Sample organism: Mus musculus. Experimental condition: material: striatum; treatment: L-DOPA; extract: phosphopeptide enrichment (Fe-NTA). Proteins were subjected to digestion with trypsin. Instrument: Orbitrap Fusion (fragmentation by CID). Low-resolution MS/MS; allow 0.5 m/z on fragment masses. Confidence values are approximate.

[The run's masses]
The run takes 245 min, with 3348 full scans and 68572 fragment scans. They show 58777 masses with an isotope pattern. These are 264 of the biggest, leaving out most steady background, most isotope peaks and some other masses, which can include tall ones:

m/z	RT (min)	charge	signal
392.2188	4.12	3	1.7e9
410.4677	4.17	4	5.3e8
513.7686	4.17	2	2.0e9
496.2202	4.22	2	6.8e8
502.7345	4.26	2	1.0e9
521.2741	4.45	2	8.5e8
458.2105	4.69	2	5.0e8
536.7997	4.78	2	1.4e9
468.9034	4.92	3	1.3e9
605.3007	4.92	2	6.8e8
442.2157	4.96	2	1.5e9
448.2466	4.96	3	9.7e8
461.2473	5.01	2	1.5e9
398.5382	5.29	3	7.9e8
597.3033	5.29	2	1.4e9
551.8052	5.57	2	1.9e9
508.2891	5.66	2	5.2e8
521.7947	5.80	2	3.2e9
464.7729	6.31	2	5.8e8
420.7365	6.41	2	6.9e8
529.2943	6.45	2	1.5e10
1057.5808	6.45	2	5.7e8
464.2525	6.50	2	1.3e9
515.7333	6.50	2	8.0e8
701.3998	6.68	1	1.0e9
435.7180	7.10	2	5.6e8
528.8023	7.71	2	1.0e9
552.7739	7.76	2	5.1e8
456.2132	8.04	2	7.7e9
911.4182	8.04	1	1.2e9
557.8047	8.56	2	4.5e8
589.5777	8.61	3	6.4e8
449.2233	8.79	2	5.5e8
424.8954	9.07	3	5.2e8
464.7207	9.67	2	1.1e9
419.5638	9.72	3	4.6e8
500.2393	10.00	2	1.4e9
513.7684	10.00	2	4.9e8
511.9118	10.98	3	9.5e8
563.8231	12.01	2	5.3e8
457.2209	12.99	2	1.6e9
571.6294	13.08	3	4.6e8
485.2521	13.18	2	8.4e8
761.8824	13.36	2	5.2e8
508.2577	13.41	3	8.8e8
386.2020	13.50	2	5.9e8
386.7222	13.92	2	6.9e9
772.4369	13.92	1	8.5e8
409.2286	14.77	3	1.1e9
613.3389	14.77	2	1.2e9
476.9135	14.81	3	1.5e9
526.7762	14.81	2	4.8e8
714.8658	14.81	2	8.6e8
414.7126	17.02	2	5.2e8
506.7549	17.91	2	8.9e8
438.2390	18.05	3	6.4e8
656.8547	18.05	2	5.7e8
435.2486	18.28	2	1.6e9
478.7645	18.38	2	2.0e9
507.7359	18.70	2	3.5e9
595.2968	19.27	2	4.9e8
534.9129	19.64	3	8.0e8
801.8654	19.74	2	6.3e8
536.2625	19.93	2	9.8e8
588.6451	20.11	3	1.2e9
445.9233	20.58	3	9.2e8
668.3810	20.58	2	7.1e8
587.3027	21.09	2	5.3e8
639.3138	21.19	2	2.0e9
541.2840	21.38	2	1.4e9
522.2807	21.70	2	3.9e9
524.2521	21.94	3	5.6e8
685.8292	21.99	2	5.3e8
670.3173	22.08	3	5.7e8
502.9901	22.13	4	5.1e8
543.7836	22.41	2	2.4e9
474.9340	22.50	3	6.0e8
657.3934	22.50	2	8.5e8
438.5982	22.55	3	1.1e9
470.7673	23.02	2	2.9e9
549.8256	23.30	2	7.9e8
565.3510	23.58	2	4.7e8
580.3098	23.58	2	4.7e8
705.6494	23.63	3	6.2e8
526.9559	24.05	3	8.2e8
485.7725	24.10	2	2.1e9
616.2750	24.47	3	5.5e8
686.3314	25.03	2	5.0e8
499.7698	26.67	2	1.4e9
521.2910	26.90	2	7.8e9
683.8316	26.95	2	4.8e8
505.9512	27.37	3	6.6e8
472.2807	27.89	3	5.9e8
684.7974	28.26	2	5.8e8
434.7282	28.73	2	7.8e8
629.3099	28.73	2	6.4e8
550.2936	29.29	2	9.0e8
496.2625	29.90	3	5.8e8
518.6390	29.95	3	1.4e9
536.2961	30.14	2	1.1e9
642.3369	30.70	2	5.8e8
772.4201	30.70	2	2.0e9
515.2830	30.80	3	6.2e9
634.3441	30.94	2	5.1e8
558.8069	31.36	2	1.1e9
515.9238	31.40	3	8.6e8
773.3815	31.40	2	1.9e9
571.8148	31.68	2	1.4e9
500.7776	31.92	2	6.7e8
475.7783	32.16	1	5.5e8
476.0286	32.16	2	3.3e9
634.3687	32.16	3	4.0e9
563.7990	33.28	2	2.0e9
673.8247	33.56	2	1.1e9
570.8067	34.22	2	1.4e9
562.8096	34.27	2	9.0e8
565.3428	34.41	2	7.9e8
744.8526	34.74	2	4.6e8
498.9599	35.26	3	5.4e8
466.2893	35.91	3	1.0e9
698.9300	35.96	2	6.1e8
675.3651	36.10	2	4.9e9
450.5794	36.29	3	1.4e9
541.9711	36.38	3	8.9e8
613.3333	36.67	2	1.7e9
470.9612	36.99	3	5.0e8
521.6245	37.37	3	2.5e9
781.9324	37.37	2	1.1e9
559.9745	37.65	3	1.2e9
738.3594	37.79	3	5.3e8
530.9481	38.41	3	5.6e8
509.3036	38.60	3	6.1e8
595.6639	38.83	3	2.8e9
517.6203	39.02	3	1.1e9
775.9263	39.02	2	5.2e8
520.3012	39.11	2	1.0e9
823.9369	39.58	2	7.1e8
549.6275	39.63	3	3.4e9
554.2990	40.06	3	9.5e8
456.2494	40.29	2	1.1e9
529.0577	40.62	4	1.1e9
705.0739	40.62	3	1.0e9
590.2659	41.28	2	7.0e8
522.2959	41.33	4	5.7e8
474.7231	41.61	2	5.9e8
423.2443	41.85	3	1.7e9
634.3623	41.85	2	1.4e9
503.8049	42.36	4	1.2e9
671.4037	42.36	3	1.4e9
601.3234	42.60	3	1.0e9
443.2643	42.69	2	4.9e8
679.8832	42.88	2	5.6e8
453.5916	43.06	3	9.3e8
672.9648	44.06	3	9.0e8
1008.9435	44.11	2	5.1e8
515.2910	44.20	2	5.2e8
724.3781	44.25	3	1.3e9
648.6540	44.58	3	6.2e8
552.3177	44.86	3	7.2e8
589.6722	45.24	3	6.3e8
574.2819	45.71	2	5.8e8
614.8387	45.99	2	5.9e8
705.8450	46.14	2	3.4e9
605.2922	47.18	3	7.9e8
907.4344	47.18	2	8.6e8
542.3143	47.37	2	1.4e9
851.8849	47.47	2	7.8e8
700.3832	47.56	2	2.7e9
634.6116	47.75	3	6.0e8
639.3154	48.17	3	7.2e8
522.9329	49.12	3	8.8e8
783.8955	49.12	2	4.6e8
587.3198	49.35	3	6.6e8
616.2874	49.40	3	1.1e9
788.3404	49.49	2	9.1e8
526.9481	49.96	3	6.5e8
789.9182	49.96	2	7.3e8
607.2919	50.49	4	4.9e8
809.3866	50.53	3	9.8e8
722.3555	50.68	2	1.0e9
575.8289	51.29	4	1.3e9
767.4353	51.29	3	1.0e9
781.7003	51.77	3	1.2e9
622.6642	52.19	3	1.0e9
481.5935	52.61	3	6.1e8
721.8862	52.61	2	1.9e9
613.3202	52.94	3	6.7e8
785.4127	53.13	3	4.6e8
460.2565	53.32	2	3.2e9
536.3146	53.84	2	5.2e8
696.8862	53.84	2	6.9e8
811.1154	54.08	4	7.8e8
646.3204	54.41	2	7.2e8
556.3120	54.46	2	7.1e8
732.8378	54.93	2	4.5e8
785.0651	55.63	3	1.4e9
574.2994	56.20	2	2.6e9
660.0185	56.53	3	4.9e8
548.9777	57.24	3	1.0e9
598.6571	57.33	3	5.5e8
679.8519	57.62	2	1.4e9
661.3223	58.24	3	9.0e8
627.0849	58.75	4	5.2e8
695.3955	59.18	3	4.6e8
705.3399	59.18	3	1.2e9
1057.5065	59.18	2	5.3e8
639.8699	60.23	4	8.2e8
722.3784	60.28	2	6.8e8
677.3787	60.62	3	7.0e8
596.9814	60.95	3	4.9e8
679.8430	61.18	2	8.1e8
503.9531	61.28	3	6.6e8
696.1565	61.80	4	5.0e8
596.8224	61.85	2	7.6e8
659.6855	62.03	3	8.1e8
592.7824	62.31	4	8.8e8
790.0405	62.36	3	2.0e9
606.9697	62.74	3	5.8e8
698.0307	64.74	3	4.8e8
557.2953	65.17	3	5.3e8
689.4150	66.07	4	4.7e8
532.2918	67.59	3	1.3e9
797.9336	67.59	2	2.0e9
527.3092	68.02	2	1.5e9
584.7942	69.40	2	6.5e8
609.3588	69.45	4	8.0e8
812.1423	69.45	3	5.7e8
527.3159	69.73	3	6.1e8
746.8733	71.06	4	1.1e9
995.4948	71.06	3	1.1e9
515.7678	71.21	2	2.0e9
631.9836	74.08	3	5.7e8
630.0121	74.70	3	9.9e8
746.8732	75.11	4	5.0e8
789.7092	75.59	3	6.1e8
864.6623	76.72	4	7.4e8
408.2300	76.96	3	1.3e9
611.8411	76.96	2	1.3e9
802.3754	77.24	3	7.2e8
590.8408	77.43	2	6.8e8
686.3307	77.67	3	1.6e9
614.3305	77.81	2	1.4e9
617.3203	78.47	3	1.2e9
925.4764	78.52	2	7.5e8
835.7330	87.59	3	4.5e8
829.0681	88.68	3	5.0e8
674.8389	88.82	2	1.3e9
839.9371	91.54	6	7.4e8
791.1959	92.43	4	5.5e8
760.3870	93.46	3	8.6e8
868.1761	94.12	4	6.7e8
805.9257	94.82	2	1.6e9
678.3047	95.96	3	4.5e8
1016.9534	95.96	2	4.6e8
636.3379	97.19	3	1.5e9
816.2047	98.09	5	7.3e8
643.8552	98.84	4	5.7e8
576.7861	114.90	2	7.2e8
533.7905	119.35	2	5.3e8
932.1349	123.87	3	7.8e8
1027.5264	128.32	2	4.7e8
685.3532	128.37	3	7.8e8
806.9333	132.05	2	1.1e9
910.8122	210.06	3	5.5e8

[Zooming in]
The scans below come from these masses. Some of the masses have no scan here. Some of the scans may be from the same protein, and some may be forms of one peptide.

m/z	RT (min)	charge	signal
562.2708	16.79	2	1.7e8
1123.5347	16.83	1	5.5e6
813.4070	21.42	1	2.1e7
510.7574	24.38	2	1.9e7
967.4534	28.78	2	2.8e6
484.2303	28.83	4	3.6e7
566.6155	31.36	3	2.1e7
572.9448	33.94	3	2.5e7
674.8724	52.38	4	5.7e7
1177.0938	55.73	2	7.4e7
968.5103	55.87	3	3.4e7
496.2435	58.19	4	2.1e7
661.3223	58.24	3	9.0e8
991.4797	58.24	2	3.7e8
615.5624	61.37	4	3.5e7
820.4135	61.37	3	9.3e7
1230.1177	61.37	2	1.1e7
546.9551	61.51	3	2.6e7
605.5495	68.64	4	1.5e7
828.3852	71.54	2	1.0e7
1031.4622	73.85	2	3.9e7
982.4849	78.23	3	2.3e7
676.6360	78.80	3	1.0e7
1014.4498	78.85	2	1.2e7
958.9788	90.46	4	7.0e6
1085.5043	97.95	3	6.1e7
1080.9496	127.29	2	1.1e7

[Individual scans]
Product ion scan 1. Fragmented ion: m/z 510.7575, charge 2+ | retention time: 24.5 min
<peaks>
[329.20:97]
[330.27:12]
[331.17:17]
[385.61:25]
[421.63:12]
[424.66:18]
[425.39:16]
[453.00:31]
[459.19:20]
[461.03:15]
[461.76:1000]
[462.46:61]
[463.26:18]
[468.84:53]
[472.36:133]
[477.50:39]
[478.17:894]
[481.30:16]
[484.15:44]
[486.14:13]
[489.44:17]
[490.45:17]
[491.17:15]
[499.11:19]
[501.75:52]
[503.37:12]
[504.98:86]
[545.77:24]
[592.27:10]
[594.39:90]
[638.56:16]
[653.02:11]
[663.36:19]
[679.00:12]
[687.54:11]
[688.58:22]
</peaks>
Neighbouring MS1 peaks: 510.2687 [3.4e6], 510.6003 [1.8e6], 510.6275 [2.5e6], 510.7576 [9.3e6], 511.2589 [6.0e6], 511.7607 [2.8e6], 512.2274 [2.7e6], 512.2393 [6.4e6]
Assignments:
478.17	y3
501.75	prec-18(2+)
Suggested sequence: (ac)-MLAANM(ox)RR
Match confidence: 35%
Other possibilities: none close
Protein: RNA helicase (Ddx39a, Q3UAF1), if the peptide is right

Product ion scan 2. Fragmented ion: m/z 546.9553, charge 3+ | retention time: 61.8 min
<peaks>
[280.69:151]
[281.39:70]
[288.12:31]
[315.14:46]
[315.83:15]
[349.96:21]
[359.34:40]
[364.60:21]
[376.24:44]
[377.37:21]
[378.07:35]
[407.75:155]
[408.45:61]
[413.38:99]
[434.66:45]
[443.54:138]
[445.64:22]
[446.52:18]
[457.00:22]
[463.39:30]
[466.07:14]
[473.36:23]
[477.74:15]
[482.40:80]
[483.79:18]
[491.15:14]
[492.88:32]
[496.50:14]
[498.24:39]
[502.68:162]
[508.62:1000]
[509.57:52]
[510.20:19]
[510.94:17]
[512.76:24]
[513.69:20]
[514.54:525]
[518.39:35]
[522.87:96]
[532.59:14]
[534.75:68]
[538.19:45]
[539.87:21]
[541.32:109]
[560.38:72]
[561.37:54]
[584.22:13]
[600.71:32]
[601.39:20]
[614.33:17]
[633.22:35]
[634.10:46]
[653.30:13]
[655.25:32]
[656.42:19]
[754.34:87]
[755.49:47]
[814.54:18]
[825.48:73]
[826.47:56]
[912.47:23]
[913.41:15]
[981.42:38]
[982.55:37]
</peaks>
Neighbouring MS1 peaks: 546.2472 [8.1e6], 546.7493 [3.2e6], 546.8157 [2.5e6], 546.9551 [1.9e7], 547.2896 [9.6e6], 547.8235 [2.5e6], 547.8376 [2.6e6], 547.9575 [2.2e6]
Assignments:
376.24	y1
463.39	y2
560.38	y3
280.69	y3(2+)
407.75	y5(2+)
443.54	y6(2+)
492.88	y7(2+)
655.25	b5
754.34	b6
825.48	b7
413.38	b7(2+)
912.47	b8
315.14	y4-98(2+)
981.42	b9-98
539.87	b10-98(2+)
514.54	prec-98(3+)
541.32	prec-18(3+)
755.49	b6+i
913.41	b8+i
Suggested sequence: (tmt)-PGEAAVASS(ph)PSK(tmt)
Match confidence: 98%
Other possibilities: none close
Protein: Myristoylated alanine-rich C-kinase substrate (Marcks, P26645)

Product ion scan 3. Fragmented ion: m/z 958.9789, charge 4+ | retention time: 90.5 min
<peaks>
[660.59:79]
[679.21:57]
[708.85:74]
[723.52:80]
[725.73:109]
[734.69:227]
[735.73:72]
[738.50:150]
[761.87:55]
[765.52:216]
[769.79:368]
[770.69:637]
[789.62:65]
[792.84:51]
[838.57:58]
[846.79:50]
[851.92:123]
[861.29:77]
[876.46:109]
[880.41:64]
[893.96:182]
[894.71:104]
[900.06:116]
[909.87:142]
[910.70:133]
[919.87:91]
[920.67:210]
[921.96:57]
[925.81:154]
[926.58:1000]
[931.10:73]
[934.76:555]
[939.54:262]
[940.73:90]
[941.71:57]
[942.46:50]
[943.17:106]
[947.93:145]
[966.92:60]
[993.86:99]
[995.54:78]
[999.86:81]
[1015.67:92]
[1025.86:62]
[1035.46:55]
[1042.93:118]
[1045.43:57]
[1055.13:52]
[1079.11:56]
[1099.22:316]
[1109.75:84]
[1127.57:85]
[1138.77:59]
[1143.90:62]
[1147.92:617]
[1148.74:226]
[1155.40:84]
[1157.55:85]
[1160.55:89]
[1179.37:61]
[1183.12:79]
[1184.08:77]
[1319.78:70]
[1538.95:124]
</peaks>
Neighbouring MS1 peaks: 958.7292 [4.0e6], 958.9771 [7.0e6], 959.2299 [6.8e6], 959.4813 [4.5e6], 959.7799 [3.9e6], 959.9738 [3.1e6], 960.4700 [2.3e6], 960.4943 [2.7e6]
Assignments:
738.50	y5
1099.22	y16(2+)
1147.92	y17(2+)
734.69	b12(2+)
1538.95	b13
769.79	b13(2+)
1138.77	y17-18(2+)
Suggested sequence: (tmt)-EHANIDAQSGSQAPNPSTTIS(ph)PGK(tmt)S(ph)PPPAK(tmt) isolated at M+1
Match confidence: 35%
Other possibilities: (tmt)-EHANIDAQSGSQAPNPS(ph)TTISPGK(tmt)S(ph)PPPAK(tmt) isolated at M+1, 10%
Same sequence; the site is what is uncertain.
Protein: NAD-dependent protein deacetylase sirtuin-2 (Sirt2, Q8VDQ8), if the peptide is right

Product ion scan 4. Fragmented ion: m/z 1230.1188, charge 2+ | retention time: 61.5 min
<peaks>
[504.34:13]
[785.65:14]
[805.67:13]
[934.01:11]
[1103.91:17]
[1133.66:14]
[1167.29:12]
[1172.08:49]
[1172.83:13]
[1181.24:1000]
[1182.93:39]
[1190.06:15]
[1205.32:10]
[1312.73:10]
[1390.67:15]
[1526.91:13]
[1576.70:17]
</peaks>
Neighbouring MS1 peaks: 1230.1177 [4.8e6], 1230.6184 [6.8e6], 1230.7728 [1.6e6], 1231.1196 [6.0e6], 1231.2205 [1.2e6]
Assignments:
504.34	y3
785.65	b3-98
1181.24	prec-98(2+)
Suggested sequence: (tmt)-K(tmt)ES(ph)GEGAEAEGATAEGAK(tmt)
Match confidence: 90%
Other possibilities: none close
Protein: Myristoylated alanine-rich C-kinase substrate (Marcks, P26645)

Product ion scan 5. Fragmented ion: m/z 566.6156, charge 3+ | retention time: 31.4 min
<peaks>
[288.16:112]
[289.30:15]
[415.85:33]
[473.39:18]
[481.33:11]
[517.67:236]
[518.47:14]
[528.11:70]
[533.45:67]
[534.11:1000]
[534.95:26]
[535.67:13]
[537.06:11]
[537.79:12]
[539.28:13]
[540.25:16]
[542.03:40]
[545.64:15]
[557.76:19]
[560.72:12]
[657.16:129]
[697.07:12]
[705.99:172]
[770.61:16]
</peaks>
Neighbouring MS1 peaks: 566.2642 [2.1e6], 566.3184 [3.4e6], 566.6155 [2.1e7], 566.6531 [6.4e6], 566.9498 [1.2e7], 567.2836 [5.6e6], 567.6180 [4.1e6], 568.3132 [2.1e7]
Assignments:
288.16	y2
705.99	b10(2+)
657.16	b10-98(2+)
534.11	prec-98(3+)
Suggested sequence: (tmt)-QPSIAS(ph)QHHDIR
Match confidence: 70%
Other possibilities: (tmt)-QPS(ph)IASQHHDIR, 20%
Same sequence; the site is what is uncertain.
Protein: ATPase, Ca++ transporting, plasma membrane 1 (Atp2b1, A0A1W2P772)

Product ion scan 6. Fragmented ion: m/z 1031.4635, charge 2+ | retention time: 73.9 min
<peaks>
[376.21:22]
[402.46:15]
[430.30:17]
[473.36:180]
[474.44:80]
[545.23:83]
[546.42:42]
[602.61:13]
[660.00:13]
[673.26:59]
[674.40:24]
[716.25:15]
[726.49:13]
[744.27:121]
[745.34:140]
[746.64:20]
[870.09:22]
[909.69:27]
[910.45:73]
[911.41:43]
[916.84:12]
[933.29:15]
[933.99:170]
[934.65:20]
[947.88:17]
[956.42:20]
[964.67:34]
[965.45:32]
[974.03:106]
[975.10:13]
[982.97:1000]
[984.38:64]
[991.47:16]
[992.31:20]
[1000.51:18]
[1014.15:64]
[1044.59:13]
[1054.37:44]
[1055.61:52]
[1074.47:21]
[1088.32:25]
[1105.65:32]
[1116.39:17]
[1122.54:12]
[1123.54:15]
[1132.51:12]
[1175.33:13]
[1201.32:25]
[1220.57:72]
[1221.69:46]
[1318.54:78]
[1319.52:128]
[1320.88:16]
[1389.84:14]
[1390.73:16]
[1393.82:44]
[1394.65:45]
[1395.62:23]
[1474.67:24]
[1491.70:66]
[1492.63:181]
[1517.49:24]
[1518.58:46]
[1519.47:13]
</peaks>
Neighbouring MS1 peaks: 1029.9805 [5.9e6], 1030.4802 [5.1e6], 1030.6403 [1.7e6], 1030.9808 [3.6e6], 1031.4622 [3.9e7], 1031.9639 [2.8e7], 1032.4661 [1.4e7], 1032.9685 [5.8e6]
Assignments:
376.21	y1
473.36	y2
1054.37	y7
1318.54	y9
1517.49	y12
545.23	b3
673.26	b5
744.27	b6
1105.65	b9
956.42	y7-98
1123.54	y8-98
1220.57	y9-98
910.45	b8-98
1491.70	b13-98
982.97	prec-98(2+)
674.40	b5+i
911.41	b8-98+i
1221.69	y9-98+i
Suggested sequence: (tmt)-AEDGAAPS(ph)PSSET(ph)PK(tmt)
Match confidence: 60%
Other possibilities: (tmt)-AEDGAAPS(ph)PSS(ph)ETPK(tmt), 30%; (tmt)-AEDGAAPS(ph)PS(ph)SETPK(tmt), 10%
Same sequence; the site is what is uncertain.
Protein: Myristoylated alanine-rich C-kinase substrate (Marcks, P26645)

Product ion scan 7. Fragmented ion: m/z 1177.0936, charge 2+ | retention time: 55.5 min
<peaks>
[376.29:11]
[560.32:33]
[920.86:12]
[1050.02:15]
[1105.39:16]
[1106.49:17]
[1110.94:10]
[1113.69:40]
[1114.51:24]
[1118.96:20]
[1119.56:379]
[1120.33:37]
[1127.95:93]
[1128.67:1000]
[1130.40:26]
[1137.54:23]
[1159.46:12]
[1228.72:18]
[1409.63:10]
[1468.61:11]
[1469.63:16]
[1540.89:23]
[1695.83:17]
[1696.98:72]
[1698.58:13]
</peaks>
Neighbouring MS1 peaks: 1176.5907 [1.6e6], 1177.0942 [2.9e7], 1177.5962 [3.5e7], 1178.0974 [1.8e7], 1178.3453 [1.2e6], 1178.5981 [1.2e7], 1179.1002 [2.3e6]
Assignments:
376.29	y1
1695.83	b16-98
1127.95	prec-98(2+)
Suggested sequence: (tmt)-GEATAERPGEAAVASS(ph)PSK(tmt)
Match confidence: 70%
Other possibilities: (tmt)-GEATAERPGEAAVAS(ph)SPSK(tmt), 20%
Same sequence; the site is what is uncertain.
Protein: Myristoylated alanine-rich C-kinase substrate (Marcks, P26645)

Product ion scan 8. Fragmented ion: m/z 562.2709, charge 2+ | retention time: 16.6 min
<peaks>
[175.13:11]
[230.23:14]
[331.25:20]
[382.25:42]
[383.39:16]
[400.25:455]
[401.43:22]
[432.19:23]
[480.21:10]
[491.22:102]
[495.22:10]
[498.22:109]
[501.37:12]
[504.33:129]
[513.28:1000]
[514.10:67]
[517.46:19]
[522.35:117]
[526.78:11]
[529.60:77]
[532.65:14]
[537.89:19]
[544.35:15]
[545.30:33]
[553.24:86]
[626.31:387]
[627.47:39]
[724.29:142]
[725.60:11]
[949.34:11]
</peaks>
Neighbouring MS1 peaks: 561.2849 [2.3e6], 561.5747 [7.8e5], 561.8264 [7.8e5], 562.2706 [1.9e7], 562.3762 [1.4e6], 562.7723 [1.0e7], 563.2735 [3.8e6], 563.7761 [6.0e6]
Assignments:
175.13	y1
626.31	y5
331.25	b1
498.22	b2
724.29	b4
382.25	y3-18
480.21	b2-18
400.25	y3 or b2-98
513.28	prec-98(2+)
553.24	prec-18(2+)
627.47	y5+i
Suggested sequence: (tmt)-TS(ph)PEPQR
Match confidence: 95%
Other possibilities: none close
Protein: Large proline-rich protein BAG6 (Bag6, Q9Z1R2)

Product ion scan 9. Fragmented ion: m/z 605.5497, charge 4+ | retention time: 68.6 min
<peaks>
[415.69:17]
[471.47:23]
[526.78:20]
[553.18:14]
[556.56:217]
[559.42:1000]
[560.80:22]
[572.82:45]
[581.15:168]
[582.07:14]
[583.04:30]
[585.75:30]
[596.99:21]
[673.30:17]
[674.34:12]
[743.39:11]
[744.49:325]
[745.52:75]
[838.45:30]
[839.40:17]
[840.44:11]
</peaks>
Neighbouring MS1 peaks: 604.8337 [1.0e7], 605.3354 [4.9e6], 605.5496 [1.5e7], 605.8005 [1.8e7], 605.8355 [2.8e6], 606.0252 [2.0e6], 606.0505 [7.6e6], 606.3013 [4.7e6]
Assignments:
471.47	y8(3+)
838.45	y10(2+)
559.42	y10(3+)
583.04	y11(3+)
744.49	b6
596.99	b10(2+)
581.15	prec-98(4+)
745.52	b6+i
Suggested sequence: (tmt)-AEDGAAPS(ph)PSSET(ph)PK(tmt)K(tmt)
Match confidence: 45%
Other possibilities: (tmt)-AEDGAAPS(ph)PSS(ph)ETPK(tmt)K(tmt), 20%; (tmt)-AEDGAAPS(ph)PS(ph)SETPK(tmt)K(tmt), 10%; (tmt)-AEDGAAPSPSS(ph)ET(ph)PK(tmt)K(tmt), 5%
Same sequence; the site is what is uncertain.
Protein: Myristoylated alanine-rich C-kinase substrate (Marcks, P26645)

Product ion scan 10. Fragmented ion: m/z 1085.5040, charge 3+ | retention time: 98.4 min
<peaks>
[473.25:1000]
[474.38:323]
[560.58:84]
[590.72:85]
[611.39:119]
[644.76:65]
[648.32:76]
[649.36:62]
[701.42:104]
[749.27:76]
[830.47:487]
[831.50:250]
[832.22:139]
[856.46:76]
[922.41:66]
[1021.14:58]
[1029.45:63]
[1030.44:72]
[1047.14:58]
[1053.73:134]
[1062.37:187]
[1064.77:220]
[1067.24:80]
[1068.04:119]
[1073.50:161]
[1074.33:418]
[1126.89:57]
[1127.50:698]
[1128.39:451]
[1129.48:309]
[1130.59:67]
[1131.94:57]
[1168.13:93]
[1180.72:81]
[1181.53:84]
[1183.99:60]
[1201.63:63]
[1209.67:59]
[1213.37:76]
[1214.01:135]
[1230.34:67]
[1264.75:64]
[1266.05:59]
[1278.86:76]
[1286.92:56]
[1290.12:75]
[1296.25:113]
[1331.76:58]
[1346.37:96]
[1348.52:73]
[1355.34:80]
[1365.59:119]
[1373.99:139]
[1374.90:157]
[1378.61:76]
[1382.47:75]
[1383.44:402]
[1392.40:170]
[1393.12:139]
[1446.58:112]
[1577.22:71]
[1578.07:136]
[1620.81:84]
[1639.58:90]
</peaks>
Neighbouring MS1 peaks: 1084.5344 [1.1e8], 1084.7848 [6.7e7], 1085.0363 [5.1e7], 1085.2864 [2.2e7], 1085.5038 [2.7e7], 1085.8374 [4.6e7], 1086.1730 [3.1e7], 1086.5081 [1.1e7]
Assignments:
1073.50	y8
644.76	y11(2+)
1064.77	y20(2+)
701.42	b5
830.47	b6
1127.50	b9
1214.01	b24(2+)
1062.37	y9-98
473.25	y2 or a3
831.50	b6+i
1128.39	b9+i
Suggested sequence: (tmt)-EAAEAEPAEPSSPAAEAEGASASSTSS(ph)PK(tmt)
Match confidence: 40%
Other possibilities: (tmt)-EAAEAEPAEPSSPAAEAEGASASSTS(ph)SPK(tmt), 30%; (tmt)-EAAEAEPAEPSSPAAEAEGASASST(ph)SSPK(tmt), 10%
Same sequence; the site is what is uncertain.
Protein: Myristoylated alanine-rich C-kinase substrate (Marcks, P26645), if the peptide is right

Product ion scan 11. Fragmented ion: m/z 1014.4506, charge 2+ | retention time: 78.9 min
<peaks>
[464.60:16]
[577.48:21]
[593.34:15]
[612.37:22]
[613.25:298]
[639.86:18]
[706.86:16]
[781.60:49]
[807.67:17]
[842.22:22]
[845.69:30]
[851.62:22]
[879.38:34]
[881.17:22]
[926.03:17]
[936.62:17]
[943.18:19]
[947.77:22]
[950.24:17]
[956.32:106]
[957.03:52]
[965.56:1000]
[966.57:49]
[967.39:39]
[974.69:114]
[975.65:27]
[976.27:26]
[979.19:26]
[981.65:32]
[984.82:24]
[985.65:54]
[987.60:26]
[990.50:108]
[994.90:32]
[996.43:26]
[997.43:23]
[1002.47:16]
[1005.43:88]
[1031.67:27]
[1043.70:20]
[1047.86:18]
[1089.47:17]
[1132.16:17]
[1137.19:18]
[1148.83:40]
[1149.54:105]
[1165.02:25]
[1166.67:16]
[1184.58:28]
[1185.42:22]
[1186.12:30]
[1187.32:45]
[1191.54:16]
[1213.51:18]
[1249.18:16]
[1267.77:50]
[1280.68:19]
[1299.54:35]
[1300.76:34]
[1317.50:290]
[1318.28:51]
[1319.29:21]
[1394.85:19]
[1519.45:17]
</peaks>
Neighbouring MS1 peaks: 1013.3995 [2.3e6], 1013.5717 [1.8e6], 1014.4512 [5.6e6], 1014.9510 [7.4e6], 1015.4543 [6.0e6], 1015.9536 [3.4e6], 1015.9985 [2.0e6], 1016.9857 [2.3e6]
Assignments:
1149.54	y11
1317.50	y13
879.38	b6
976.27	b7
1299.54	y13-18
613.25	b4-98
781.60	b6-98
965.56	prec-98(2+)
1005.43	prec-18(2+)
Suggested sequence: (tmt)-ENAS(ph)PAPGTTAEEAMSR
Match confidence: 90%
Other possibilities: none close
Protein: Large proline-rich protein BAG6 (Bag6, Q9Z1R2)

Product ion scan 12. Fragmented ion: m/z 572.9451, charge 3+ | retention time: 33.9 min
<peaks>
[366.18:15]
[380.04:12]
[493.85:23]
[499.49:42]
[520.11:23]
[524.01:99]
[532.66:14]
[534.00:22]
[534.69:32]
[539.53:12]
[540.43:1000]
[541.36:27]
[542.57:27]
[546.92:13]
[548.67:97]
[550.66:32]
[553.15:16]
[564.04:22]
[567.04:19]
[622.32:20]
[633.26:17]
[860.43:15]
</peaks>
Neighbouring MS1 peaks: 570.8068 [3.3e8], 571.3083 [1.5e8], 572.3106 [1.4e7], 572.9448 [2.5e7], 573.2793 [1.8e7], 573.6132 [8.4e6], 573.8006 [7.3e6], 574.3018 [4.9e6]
Assignments:
520.11	y5
860.43	y9
499.49	y10(2+)
548.67	y11(2+)
542.57	b8(2+)
622.32	b4-98
493.85	b8-98(2+)
550.66	b9-98(2+)
540.43	prec-98(3+)
Suggested sequence: (tmt)-S(ph)HSVHGGLLGAGC(cam)R
Match confidence: 55%
Other possibilities: (tmt)-SHS(ph)VHGGLLGAGC(cam)R, 35%
Same sequence; the site is what is uncertain.
Protein: Leucine-rich repeat and fibronectin type-III domain-containing protein 4 (Lrfn4, Q80XU8)

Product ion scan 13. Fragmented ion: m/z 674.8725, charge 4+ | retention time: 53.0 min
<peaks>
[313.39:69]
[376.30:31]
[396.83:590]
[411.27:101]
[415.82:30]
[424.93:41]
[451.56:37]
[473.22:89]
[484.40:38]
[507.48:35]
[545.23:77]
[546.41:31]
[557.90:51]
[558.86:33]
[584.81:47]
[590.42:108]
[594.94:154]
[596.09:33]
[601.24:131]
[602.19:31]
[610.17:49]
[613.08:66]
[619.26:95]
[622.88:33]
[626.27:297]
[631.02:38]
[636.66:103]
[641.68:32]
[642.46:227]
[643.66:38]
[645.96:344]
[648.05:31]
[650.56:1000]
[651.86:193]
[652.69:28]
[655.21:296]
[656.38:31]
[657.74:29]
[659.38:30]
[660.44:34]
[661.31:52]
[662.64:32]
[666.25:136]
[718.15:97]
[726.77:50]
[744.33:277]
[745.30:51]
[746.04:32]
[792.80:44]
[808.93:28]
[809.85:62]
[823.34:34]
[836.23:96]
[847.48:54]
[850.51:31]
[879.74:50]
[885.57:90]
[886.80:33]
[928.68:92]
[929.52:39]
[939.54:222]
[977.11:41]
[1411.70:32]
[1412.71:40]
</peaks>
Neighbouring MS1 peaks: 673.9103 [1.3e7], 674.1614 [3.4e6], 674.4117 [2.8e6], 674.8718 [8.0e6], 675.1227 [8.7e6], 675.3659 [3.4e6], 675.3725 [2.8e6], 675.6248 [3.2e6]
Assignments:
376.30	y1
590.42	y9(3+)
928.68	y10(2+)
977.11	y11(2+)
651.86	y11(3+)
718.15	y14(3+)
545.23	b3
744.33	b6
879.74	y10-98(2+)
645.96	y11-18(3+)
655.21	b5-18
823.34	b7-18
1411.70	b13-98
619.26	y11-98(3+) or y10(3+)
836.23	y9-98(2+) or y8(2+)
650.56	prec-98(4+)
546.41	b3+i
656.38	b5-18+i
745.30	b6+i
Suggested sequence: (tmt)-AEDGAAPSPSSET(ph)PK(tmt)K(tmt)K(tmt)
Match confidence: 65%
Other possibilities: (tmt)-AEDGAAPSPSS(ph)ETPK(tmt)K(tmt)K(tmt), 15%; (tmt)-AEDGAAPS(ph)PSSETPK(tmt)K(tmt)K(tmt), 10%; (tmt)-AEDGAAPSPS(ph)SETPK(tmt)K(tmt)K(tmt), 5%
Same sequence; the site is what is uncertain.
Protein: Myristoylated alanine-rich C-kinase substrate (Marcks, P26645)

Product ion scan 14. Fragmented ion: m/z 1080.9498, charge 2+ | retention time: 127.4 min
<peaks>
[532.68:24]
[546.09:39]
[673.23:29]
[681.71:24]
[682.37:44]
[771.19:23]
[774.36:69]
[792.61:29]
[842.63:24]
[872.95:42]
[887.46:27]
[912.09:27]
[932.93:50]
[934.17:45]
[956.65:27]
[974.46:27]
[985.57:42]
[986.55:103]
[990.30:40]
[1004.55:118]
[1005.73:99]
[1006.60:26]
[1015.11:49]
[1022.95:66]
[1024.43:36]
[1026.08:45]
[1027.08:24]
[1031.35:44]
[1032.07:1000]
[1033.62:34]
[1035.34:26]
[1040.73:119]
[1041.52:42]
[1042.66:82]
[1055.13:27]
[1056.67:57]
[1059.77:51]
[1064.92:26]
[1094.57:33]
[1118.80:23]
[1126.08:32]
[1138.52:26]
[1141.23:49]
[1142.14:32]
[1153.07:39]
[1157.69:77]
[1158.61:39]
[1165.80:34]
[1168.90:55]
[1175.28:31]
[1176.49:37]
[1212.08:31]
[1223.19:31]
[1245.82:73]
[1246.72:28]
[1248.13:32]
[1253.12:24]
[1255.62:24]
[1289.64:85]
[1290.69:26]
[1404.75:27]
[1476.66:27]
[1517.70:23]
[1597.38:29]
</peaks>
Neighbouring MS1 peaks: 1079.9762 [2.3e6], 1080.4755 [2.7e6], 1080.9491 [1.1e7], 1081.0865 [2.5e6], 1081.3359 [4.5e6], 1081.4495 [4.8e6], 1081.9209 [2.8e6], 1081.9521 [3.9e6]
Assignments:
1004.55	y9
1289.64	y12
1404.75	y13
1517.70	y14
985.57	b6
1042.66	b7
1157.69	b8
986.55	y9-18
774.36	b5-98
887.46	b6-98
1032.07	prec-98(2+)
1290.69	y12+i
Suggested sequence: (tmt)-SC(cam)S(ph)LDLGDTGGC(cam)YGYAR
Match confidence: 55%
Other possibilities: (tmt)-S(ph)C(cam)SLDLGDTGGC(cam)YGYAR, 45%
Same sequence; the site is what is uncertain.
Protein: Leucine-rich repeat and fibronectin type-III domain-containing protein 4 (Lrfn4, Q80XU8)

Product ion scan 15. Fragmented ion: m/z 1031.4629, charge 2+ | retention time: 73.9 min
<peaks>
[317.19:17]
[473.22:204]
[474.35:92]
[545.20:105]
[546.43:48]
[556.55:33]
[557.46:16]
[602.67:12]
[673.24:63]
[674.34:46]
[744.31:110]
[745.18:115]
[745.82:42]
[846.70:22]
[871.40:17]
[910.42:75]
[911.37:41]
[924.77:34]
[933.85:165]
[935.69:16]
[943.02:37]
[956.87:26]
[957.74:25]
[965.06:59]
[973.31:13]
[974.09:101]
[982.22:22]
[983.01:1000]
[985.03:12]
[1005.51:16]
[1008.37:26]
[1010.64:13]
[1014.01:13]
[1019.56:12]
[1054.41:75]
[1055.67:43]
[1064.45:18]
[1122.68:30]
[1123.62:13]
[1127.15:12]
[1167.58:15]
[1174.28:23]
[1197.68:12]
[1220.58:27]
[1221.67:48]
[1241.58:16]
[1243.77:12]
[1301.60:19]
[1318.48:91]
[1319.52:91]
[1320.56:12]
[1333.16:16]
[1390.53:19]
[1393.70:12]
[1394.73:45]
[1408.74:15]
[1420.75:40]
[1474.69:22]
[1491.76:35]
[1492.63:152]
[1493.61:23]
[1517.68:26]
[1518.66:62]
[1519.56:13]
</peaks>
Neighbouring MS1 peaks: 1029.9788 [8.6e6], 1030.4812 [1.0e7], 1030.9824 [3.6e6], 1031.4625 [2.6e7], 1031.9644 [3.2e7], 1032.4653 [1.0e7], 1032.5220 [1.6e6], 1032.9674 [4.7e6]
Assignments:
473.22	y2
1054.41	y7
1318.48	y9
1517.68	y12
545.20	b3
673.24	b5
744.31	b6
1008.37	b8
1220.58	y9-98
910.42	b8-98
1174.28	b10-18
1390.53	b12-18
911.37	b8-98+i
1319.52	y9+i
Suggested sequence: (tmt)-AEDGAAPS(ph)PSSET(ph)PK(tmt)
Match confidence: 70%
Other possibilities: (tmt)-AEDGAAPS(ph)PS(ph)SETPK(tmt), 20%; (tmt)-AEDGAAPS(ph)PSS(ph)ETPK(tmt), 10%
Same sequence; the site is what is uncertain.
Protein: Myristoylated alanine-rich C-kinase substrate (Marcks, P26645)

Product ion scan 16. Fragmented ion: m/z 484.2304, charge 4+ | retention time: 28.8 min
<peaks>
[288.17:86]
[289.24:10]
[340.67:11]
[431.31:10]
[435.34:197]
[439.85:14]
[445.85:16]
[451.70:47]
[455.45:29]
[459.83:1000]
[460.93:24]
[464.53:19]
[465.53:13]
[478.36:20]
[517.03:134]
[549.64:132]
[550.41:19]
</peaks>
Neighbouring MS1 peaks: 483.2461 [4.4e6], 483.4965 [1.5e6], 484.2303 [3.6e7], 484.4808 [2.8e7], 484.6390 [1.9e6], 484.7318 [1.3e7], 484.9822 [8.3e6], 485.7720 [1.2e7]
Assignments:
288.17	y2
549.64	b11(3+)
517.03	y12(3+) or b11-98(3+)
459.83	prec-98(4+)
Suggested sequence: (tmt)-RQPS(ph)IAS(ph)QHHDIR
Match confidence: 90%
Other possibilities: none close
Protein: ATPase, Ca++ transporting, plasma membrane 1 (Atp2b1, A0A1W2P772)

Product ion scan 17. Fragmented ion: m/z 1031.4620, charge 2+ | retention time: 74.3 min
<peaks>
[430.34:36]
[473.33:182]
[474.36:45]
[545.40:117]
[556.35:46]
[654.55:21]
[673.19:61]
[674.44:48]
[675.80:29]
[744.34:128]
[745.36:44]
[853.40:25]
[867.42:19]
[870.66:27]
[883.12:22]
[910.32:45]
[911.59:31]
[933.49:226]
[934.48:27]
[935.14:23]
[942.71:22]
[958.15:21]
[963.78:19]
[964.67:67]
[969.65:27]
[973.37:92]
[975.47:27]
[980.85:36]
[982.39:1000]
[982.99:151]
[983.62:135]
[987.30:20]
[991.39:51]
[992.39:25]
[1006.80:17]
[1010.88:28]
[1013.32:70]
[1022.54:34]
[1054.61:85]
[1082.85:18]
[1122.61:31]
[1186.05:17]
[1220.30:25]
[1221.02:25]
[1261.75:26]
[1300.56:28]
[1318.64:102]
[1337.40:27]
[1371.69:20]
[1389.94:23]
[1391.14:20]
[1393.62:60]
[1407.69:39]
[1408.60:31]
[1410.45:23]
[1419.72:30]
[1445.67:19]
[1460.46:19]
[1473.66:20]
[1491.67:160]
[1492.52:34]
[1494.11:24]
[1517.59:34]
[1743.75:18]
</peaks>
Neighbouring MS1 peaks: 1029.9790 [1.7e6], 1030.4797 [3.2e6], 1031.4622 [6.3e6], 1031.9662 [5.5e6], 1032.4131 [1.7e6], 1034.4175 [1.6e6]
Assignments:
473.33	y2
654.55	y3
870.66	y5
1054.61	y7
1318.64	y9
1517.59	y12
430.34	b2
545.40	b3
744.34	b6
556.35	y3-98
853.40	y5-17
1300.56	y9-18
1371.69	y10-18
1419.72	y12-98
1743.75	y14-18
1261.75	b11-18
1491.67	b13-98
982.39	prec-98(2+)
1022.54	prec-18(2+)
474.36	y2+i
745.36	b6+i
1492.52	b13-98+i
Suggested sequence: (tmt)-AEDGAAPS(ph)PSSET(ph)PK(tmt)
Match confidence: 98%
Other possibilities: none close
Protein: Myristoylated alanine-rich C-kinase substrate (Marcks, P26645)

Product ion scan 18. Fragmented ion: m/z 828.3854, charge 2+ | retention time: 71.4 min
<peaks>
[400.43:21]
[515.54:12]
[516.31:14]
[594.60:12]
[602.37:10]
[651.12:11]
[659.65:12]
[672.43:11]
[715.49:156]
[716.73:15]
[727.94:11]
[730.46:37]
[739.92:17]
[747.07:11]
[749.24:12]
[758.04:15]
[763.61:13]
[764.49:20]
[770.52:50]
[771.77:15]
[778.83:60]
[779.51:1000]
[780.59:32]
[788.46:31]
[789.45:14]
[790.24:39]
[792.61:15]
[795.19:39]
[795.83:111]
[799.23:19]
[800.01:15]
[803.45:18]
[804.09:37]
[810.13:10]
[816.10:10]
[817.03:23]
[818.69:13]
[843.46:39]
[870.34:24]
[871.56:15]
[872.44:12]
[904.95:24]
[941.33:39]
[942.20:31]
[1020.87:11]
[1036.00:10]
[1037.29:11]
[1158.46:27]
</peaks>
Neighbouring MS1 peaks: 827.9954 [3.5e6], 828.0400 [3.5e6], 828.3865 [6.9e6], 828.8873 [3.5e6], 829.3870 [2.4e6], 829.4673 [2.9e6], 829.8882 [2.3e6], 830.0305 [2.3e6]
Assignments:
400.43	y3
730.46	y5
941.33	y7
715.49	b4
843.46	y7-98
1158.46	b8-98
779.51	prec-98(2+)
Suggested sequence: (tmt)-LQEDPNYS(ph)PQR
Match confidence: 80%
Other possibilities: none close
Protein: Large proline-rich protein BAG6 (Bag6, Q9Z1R2), if the peptide is right

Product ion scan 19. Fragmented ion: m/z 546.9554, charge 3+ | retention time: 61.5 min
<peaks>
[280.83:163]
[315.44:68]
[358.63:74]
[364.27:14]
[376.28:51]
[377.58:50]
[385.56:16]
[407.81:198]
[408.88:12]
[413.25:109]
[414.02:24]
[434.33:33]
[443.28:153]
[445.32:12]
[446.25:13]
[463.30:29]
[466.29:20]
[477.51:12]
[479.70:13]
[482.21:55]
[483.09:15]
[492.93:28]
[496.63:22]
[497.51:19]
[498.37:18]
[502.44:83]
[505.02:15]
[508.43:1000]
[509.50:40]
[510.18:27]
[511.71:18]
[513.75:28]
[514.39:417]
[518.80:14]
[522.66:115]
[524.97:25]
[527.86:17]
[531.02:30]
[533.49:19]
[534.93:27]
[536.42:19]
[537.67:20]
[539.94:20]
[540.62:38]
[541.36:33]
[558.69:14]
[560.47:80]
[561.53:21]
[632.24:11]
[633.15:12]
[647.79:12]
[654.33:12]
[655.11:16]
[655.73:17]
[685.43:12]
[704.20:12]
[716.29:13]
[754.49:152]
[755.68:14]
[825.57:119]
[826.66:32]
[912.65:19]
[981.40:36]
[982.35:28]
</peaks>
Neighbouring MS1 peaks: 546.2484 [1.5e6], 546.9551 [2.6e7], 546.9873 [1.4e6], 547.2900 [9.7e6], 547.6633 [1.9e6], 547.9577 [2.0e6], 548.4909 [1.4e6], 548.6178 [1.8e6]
The same precursor as scan 2 and at about the same time. Recurring here: that scan's b7(2+), y1, y2, y3, y3(2+), y5(2+), y6(2+) and y7(2+).
Assignments:
376.28	y1
463.30	y2
560.47	y3
280.83	y3(2+)
407.81	y5(2+)
443.28	y6(2+)
492.93	y7(2+)
754.49	b6
825.57	b7
413.25	b7(2+)
315.44	y4-98(2+)
514.39	prec-98(3+)
561.53	y3+i
755.68	b6+i
826.66	b7+i
Suggested sequence: (tmt)-PGEAAVASS(ph)PSK(tmt)
Match confidence: 90%
Other possibilities: (tmt)-PGEAAVAS(ph)SPSK(tmt), 5%
Same sequence; the site is what is uncertain.
Protein: Myristoylated alanine-rich C-kinase substrate (Marcks, P26645)

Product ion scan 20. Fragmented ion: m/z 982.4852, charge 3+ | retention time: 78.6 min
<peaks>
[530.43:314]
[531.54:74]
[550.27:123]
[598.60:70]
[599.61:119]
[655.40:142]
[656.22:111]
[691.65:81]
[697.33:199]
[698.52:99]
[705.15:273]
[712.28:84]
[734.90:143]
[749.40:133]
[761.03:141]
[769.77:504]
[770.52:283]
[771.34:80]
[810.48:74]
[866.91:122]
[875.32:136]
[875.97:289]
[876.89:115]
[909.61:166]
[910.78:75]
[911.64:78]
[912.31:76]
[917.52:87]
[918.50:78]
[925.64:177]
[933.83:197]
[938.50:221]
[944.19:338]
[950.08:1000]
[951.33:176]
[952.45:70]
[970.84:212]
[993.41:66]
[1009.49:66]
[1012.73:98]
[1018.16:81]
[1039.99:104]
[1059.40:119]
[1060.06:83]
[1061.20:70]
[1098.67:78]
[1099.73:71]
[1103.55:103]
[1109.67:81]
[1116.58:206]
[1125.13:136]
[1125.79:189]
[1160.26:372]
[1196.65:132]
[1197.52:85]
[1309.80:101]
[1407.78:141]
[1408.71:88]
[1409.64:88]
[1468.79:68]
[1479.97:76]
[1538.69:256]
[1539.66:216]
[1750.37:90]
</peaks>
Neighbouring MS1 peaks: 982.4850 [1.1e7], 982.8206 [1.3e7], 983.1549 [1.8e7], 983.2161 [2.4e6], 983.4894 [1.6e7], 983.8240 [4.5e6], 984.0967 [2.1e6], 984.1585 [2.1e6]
Assignments:
530.43	y3
697.33	y4
810.48	y5
911.64	y6
1012.73	y7
1196.65	y9
1407.78	y11
909.61	b6
598.60	b9(2+)
1538.69	b13
769.77	b13(2+)
1018.16	b18(2+)
1125.13	b20(2+)
1098.67	y9-98
1309.80	y11-98
761.03	b13-18(2+)
950.08	prec-98(3+)
531.54	y3+i
698.52	y4+i
910.78	b6+i
1197.52	y9+i
1408.71	y11+i
1539.66	b13+i
Suggested sequence: (tmt)-EHANIDAQSGSQAPNPSTTIS(ph)PGK(tmt)
Match confidence: 90%
Other possibilities: none close
Protein: NAD-dependent protein deacetylase sirtuin-2 (Sirt2, Q8VDQ8)

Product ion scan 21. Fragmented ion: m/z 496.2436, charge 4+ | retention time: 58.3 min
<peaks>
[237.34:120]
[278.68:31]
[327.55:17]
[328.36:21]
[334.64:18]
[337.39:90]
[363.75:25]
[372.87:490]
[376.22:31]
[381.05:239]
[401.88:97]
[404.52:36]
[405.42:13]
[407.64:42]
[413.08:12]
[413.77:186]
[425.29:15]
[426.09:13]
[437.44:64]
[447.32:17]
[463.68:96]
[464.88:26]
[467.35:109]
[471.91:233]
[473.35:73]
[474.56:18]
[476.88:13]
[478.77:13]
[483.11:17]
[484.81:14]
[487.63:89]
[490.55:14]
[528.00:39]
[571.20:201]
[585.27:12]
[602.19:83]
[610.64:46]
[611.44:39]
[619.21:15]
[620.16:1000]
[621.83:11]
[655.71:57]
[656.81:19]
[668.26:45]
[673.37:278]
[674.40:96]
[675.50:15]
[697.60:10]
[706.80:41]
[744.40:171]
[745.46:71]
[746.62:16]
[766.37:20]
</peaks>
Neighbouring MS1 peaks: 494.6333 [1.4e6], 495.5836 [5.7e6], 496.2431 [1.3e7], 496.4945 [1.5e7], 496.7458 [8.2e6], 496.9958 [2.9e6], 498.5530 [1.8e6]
Assignments:
376.22	y1
473.35	y2
237.34	y2(2+)
528.00	y7(2+)
620.16	y9(2+)
602.19	b4
673.37	b5
337.39	b5(2+)
744.40	b6
372.87	b6(2+)
278.68	y3-98(2+)
766.37	y4-17
571.20	y8(2+) or y9-98(2+)
471.91	prec-98(4+)
674.40	b5+i
745.46	b6+i
Suggested sequence: (tmt)-AEDGAAPSPSSET(ph)PK(tmt)
Match confidence: 95%
Other possibilities: none close
Protein: Myristoylated alanine-rich C-kinase substrate (Marcks, P26645)

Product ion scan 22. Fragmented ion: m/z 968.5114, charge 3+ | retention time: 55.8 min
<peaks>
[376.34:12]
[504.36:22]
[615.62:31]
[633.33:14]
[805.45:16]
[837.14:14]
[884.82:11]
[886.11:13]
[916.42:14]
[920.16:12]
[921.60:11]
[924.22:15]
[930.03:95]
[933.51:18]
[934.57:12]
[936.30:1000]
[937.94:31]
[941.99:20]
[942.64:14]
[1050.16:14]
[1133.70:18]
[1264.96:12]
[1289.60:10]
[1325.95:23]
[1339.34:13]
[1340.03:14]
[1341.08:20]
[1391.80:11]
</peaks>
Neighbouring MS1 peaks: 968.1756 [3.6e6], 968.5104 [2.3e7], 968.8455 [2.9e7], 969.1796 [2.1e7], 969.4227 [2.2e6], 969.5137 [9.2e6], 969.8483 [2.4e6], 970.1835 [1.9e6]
Assignments:
504.36	y3
615.62	b5-98(2+)
936.30	prec-98(3+)
Suggested sequence: (tmt)-S(ph)K(tmt)K(tmt)ESGEGAEAEGATAEGAK(tmt)
Match confidence: 45%
Other possibilities: (tmt)-SK(tmt)K(tmt)ES(ph)GEGAEAEGATAEGAK(tmt), 45%
Same sequence; the site is what is uncertain.
Protein: Myristoylated alanine-rich C-kinase substrate (Marcks, P26645)

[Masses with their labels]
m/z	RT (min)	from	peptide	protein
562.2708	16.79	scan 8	(tmt)-TS(ph)PEPQR	Bag6
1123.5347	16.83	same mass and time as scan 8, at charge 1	(tmt)-TS(ph)PEPQR	Bag6
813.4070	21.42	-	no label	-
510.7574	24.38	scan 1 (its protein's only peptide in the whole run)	(ac)-MLAANM(ox)RR (only a guess)	Ddx39a, if the peptide is right (rests on one peptide)
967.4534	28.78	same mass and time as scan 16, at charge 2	(tmt)-RQPS(ph)IAS(ph)QHHDIR	Atp2b1
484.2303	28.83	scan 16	(tmt)-RQPS(ph)IAS(ph)QHHDIR	Atp2b1
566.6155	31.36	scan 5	(tmt)-QPSIAS(ph)QHHDIR (site uncertain)	Atp2b1
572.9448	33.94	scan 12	(tmt)-S(ph)HSVHGGLLGAGC(cam)R (site uncertain)	Lrfn4
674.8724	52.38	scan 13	(tmt)-AEDGAAPSPSSET(ph)PK(tmt)K(tmt)K(tmt) (site uncertain)	Marcks
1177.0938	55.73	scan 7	(tmt)-GEATAERPGEAAVASS(ph)PSK(tmt) (site uncertain)	Marcks
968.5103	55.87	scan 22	(tmt)-S(ph)K(tmt)K(tmt)ESGEGAEAEGATAEGAK(tmt) (site uncertain)	Marcks
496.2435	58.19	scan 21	(tmt)-AEDGAAPSPSSET(ph)PK(tmt)	Marcks
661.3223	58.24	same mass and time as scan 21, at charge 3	(tmt)-AEDGAAPSPSSET(ph)PK(tmt)	Marcks
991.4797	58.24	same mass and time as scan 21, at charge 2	(tmt)-AEDGAAPSPSSET(ph)PK(tmt)	Marcks
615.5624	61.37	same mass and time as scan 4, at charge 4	(tmt)-K(tmt)ES(ph)GEGAEAEGATAEGAK(tmt)	Marcks
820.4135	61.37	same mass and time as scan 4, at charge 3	(tmt)-K(tmt)ES(ph)GEGAEAEGATAEGAK(tmt)	Marcks
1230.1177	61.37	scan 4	(tmt)-K(tmt)ES(ph)GEGAEAEGATAEGAK(tmt)	Marcks
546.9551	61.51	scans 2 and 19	(tmt)-PGEAAVASS(ph)PSK(tmt)	Marcks
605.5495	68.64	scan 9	(tmt)-AEDGAAPS(ph)PSSET(ph)PK(tmt)K(tmt) (site uncertain)	Marcks
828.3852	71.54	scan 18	(tmt)-LQEDPNYS(ph)PQR (uncertain)	Bag6, if the peptide is right
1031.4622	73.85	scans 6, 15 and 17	(tmt)-AEDGAAPS(ph)PSSET(ph)PK(tmt)	Marcks
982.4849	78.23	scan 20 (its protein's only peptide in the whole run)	(tmt)-EHANIDAQSGSQAPNPSTTIS(ph)PGK(tmt)	Sirt2 (rests on one peptide)
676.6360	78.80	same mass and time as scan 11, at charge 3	(tmt)-ENAS(ph)PAPGTTAEEAMSR	Bag6
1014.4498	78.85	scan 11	(tmt)-ENAS(ph)PAPGTTAEEAMSR	Bag6
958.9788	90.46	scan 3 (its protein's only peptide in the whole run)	(tmt)-EHANIDAQSGSQAPNPSTTIS(ph)PGK(tmt)S(ph)PPPAK(tmt) isolated at M+1 (only a guess)	Sirt2, if the peptide is right (rests on one peptide)
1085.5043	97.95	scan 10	(tmt)-EAAEAEPAEPSSPAAEAEGASASSTSS(ph)PK(tmt) (only a guess)	Marcks, if the peptide is right
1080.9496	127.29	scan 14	(tmt)-SC(cam)S(ph)LDLGDTGGC(cam)YGYAR (site uncertain)	Lrfn4

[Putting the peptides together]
- Scans 2, 4, 6, 7, 9, 13, 15, 17, 19, 21 and 22: 7 peptides of Myristoylated alanine-rich C-kinase substrate (Marcks, P26645). These scans cover residues 12-30, 131-147 and 167-186 of its 309 residues. Scan 10 may belong here too.
- Scans 5 and 16: 2 peptides of ATPase, Ca++ transporting, plasma membrane 1 (Atp2b1, A0A1W2P772). These scans cover residues 204-216 of its 317 residues.
- Scans 8 and 11: 2 peptides of Large proline-rich protein BAG6 (Bag6, Q9Z1R2). These scans cover residues 985-1008 of its 1154 residues. Scan 18 may belong here too.
- Scans 12 and 14: 2 peptides of Leucine-rich repeat and fibronectin type-III domain-containing protein 4 (Lrfn4, Q80XU8). These scans cover residues 583-599 and 609-622 of its 636 residues.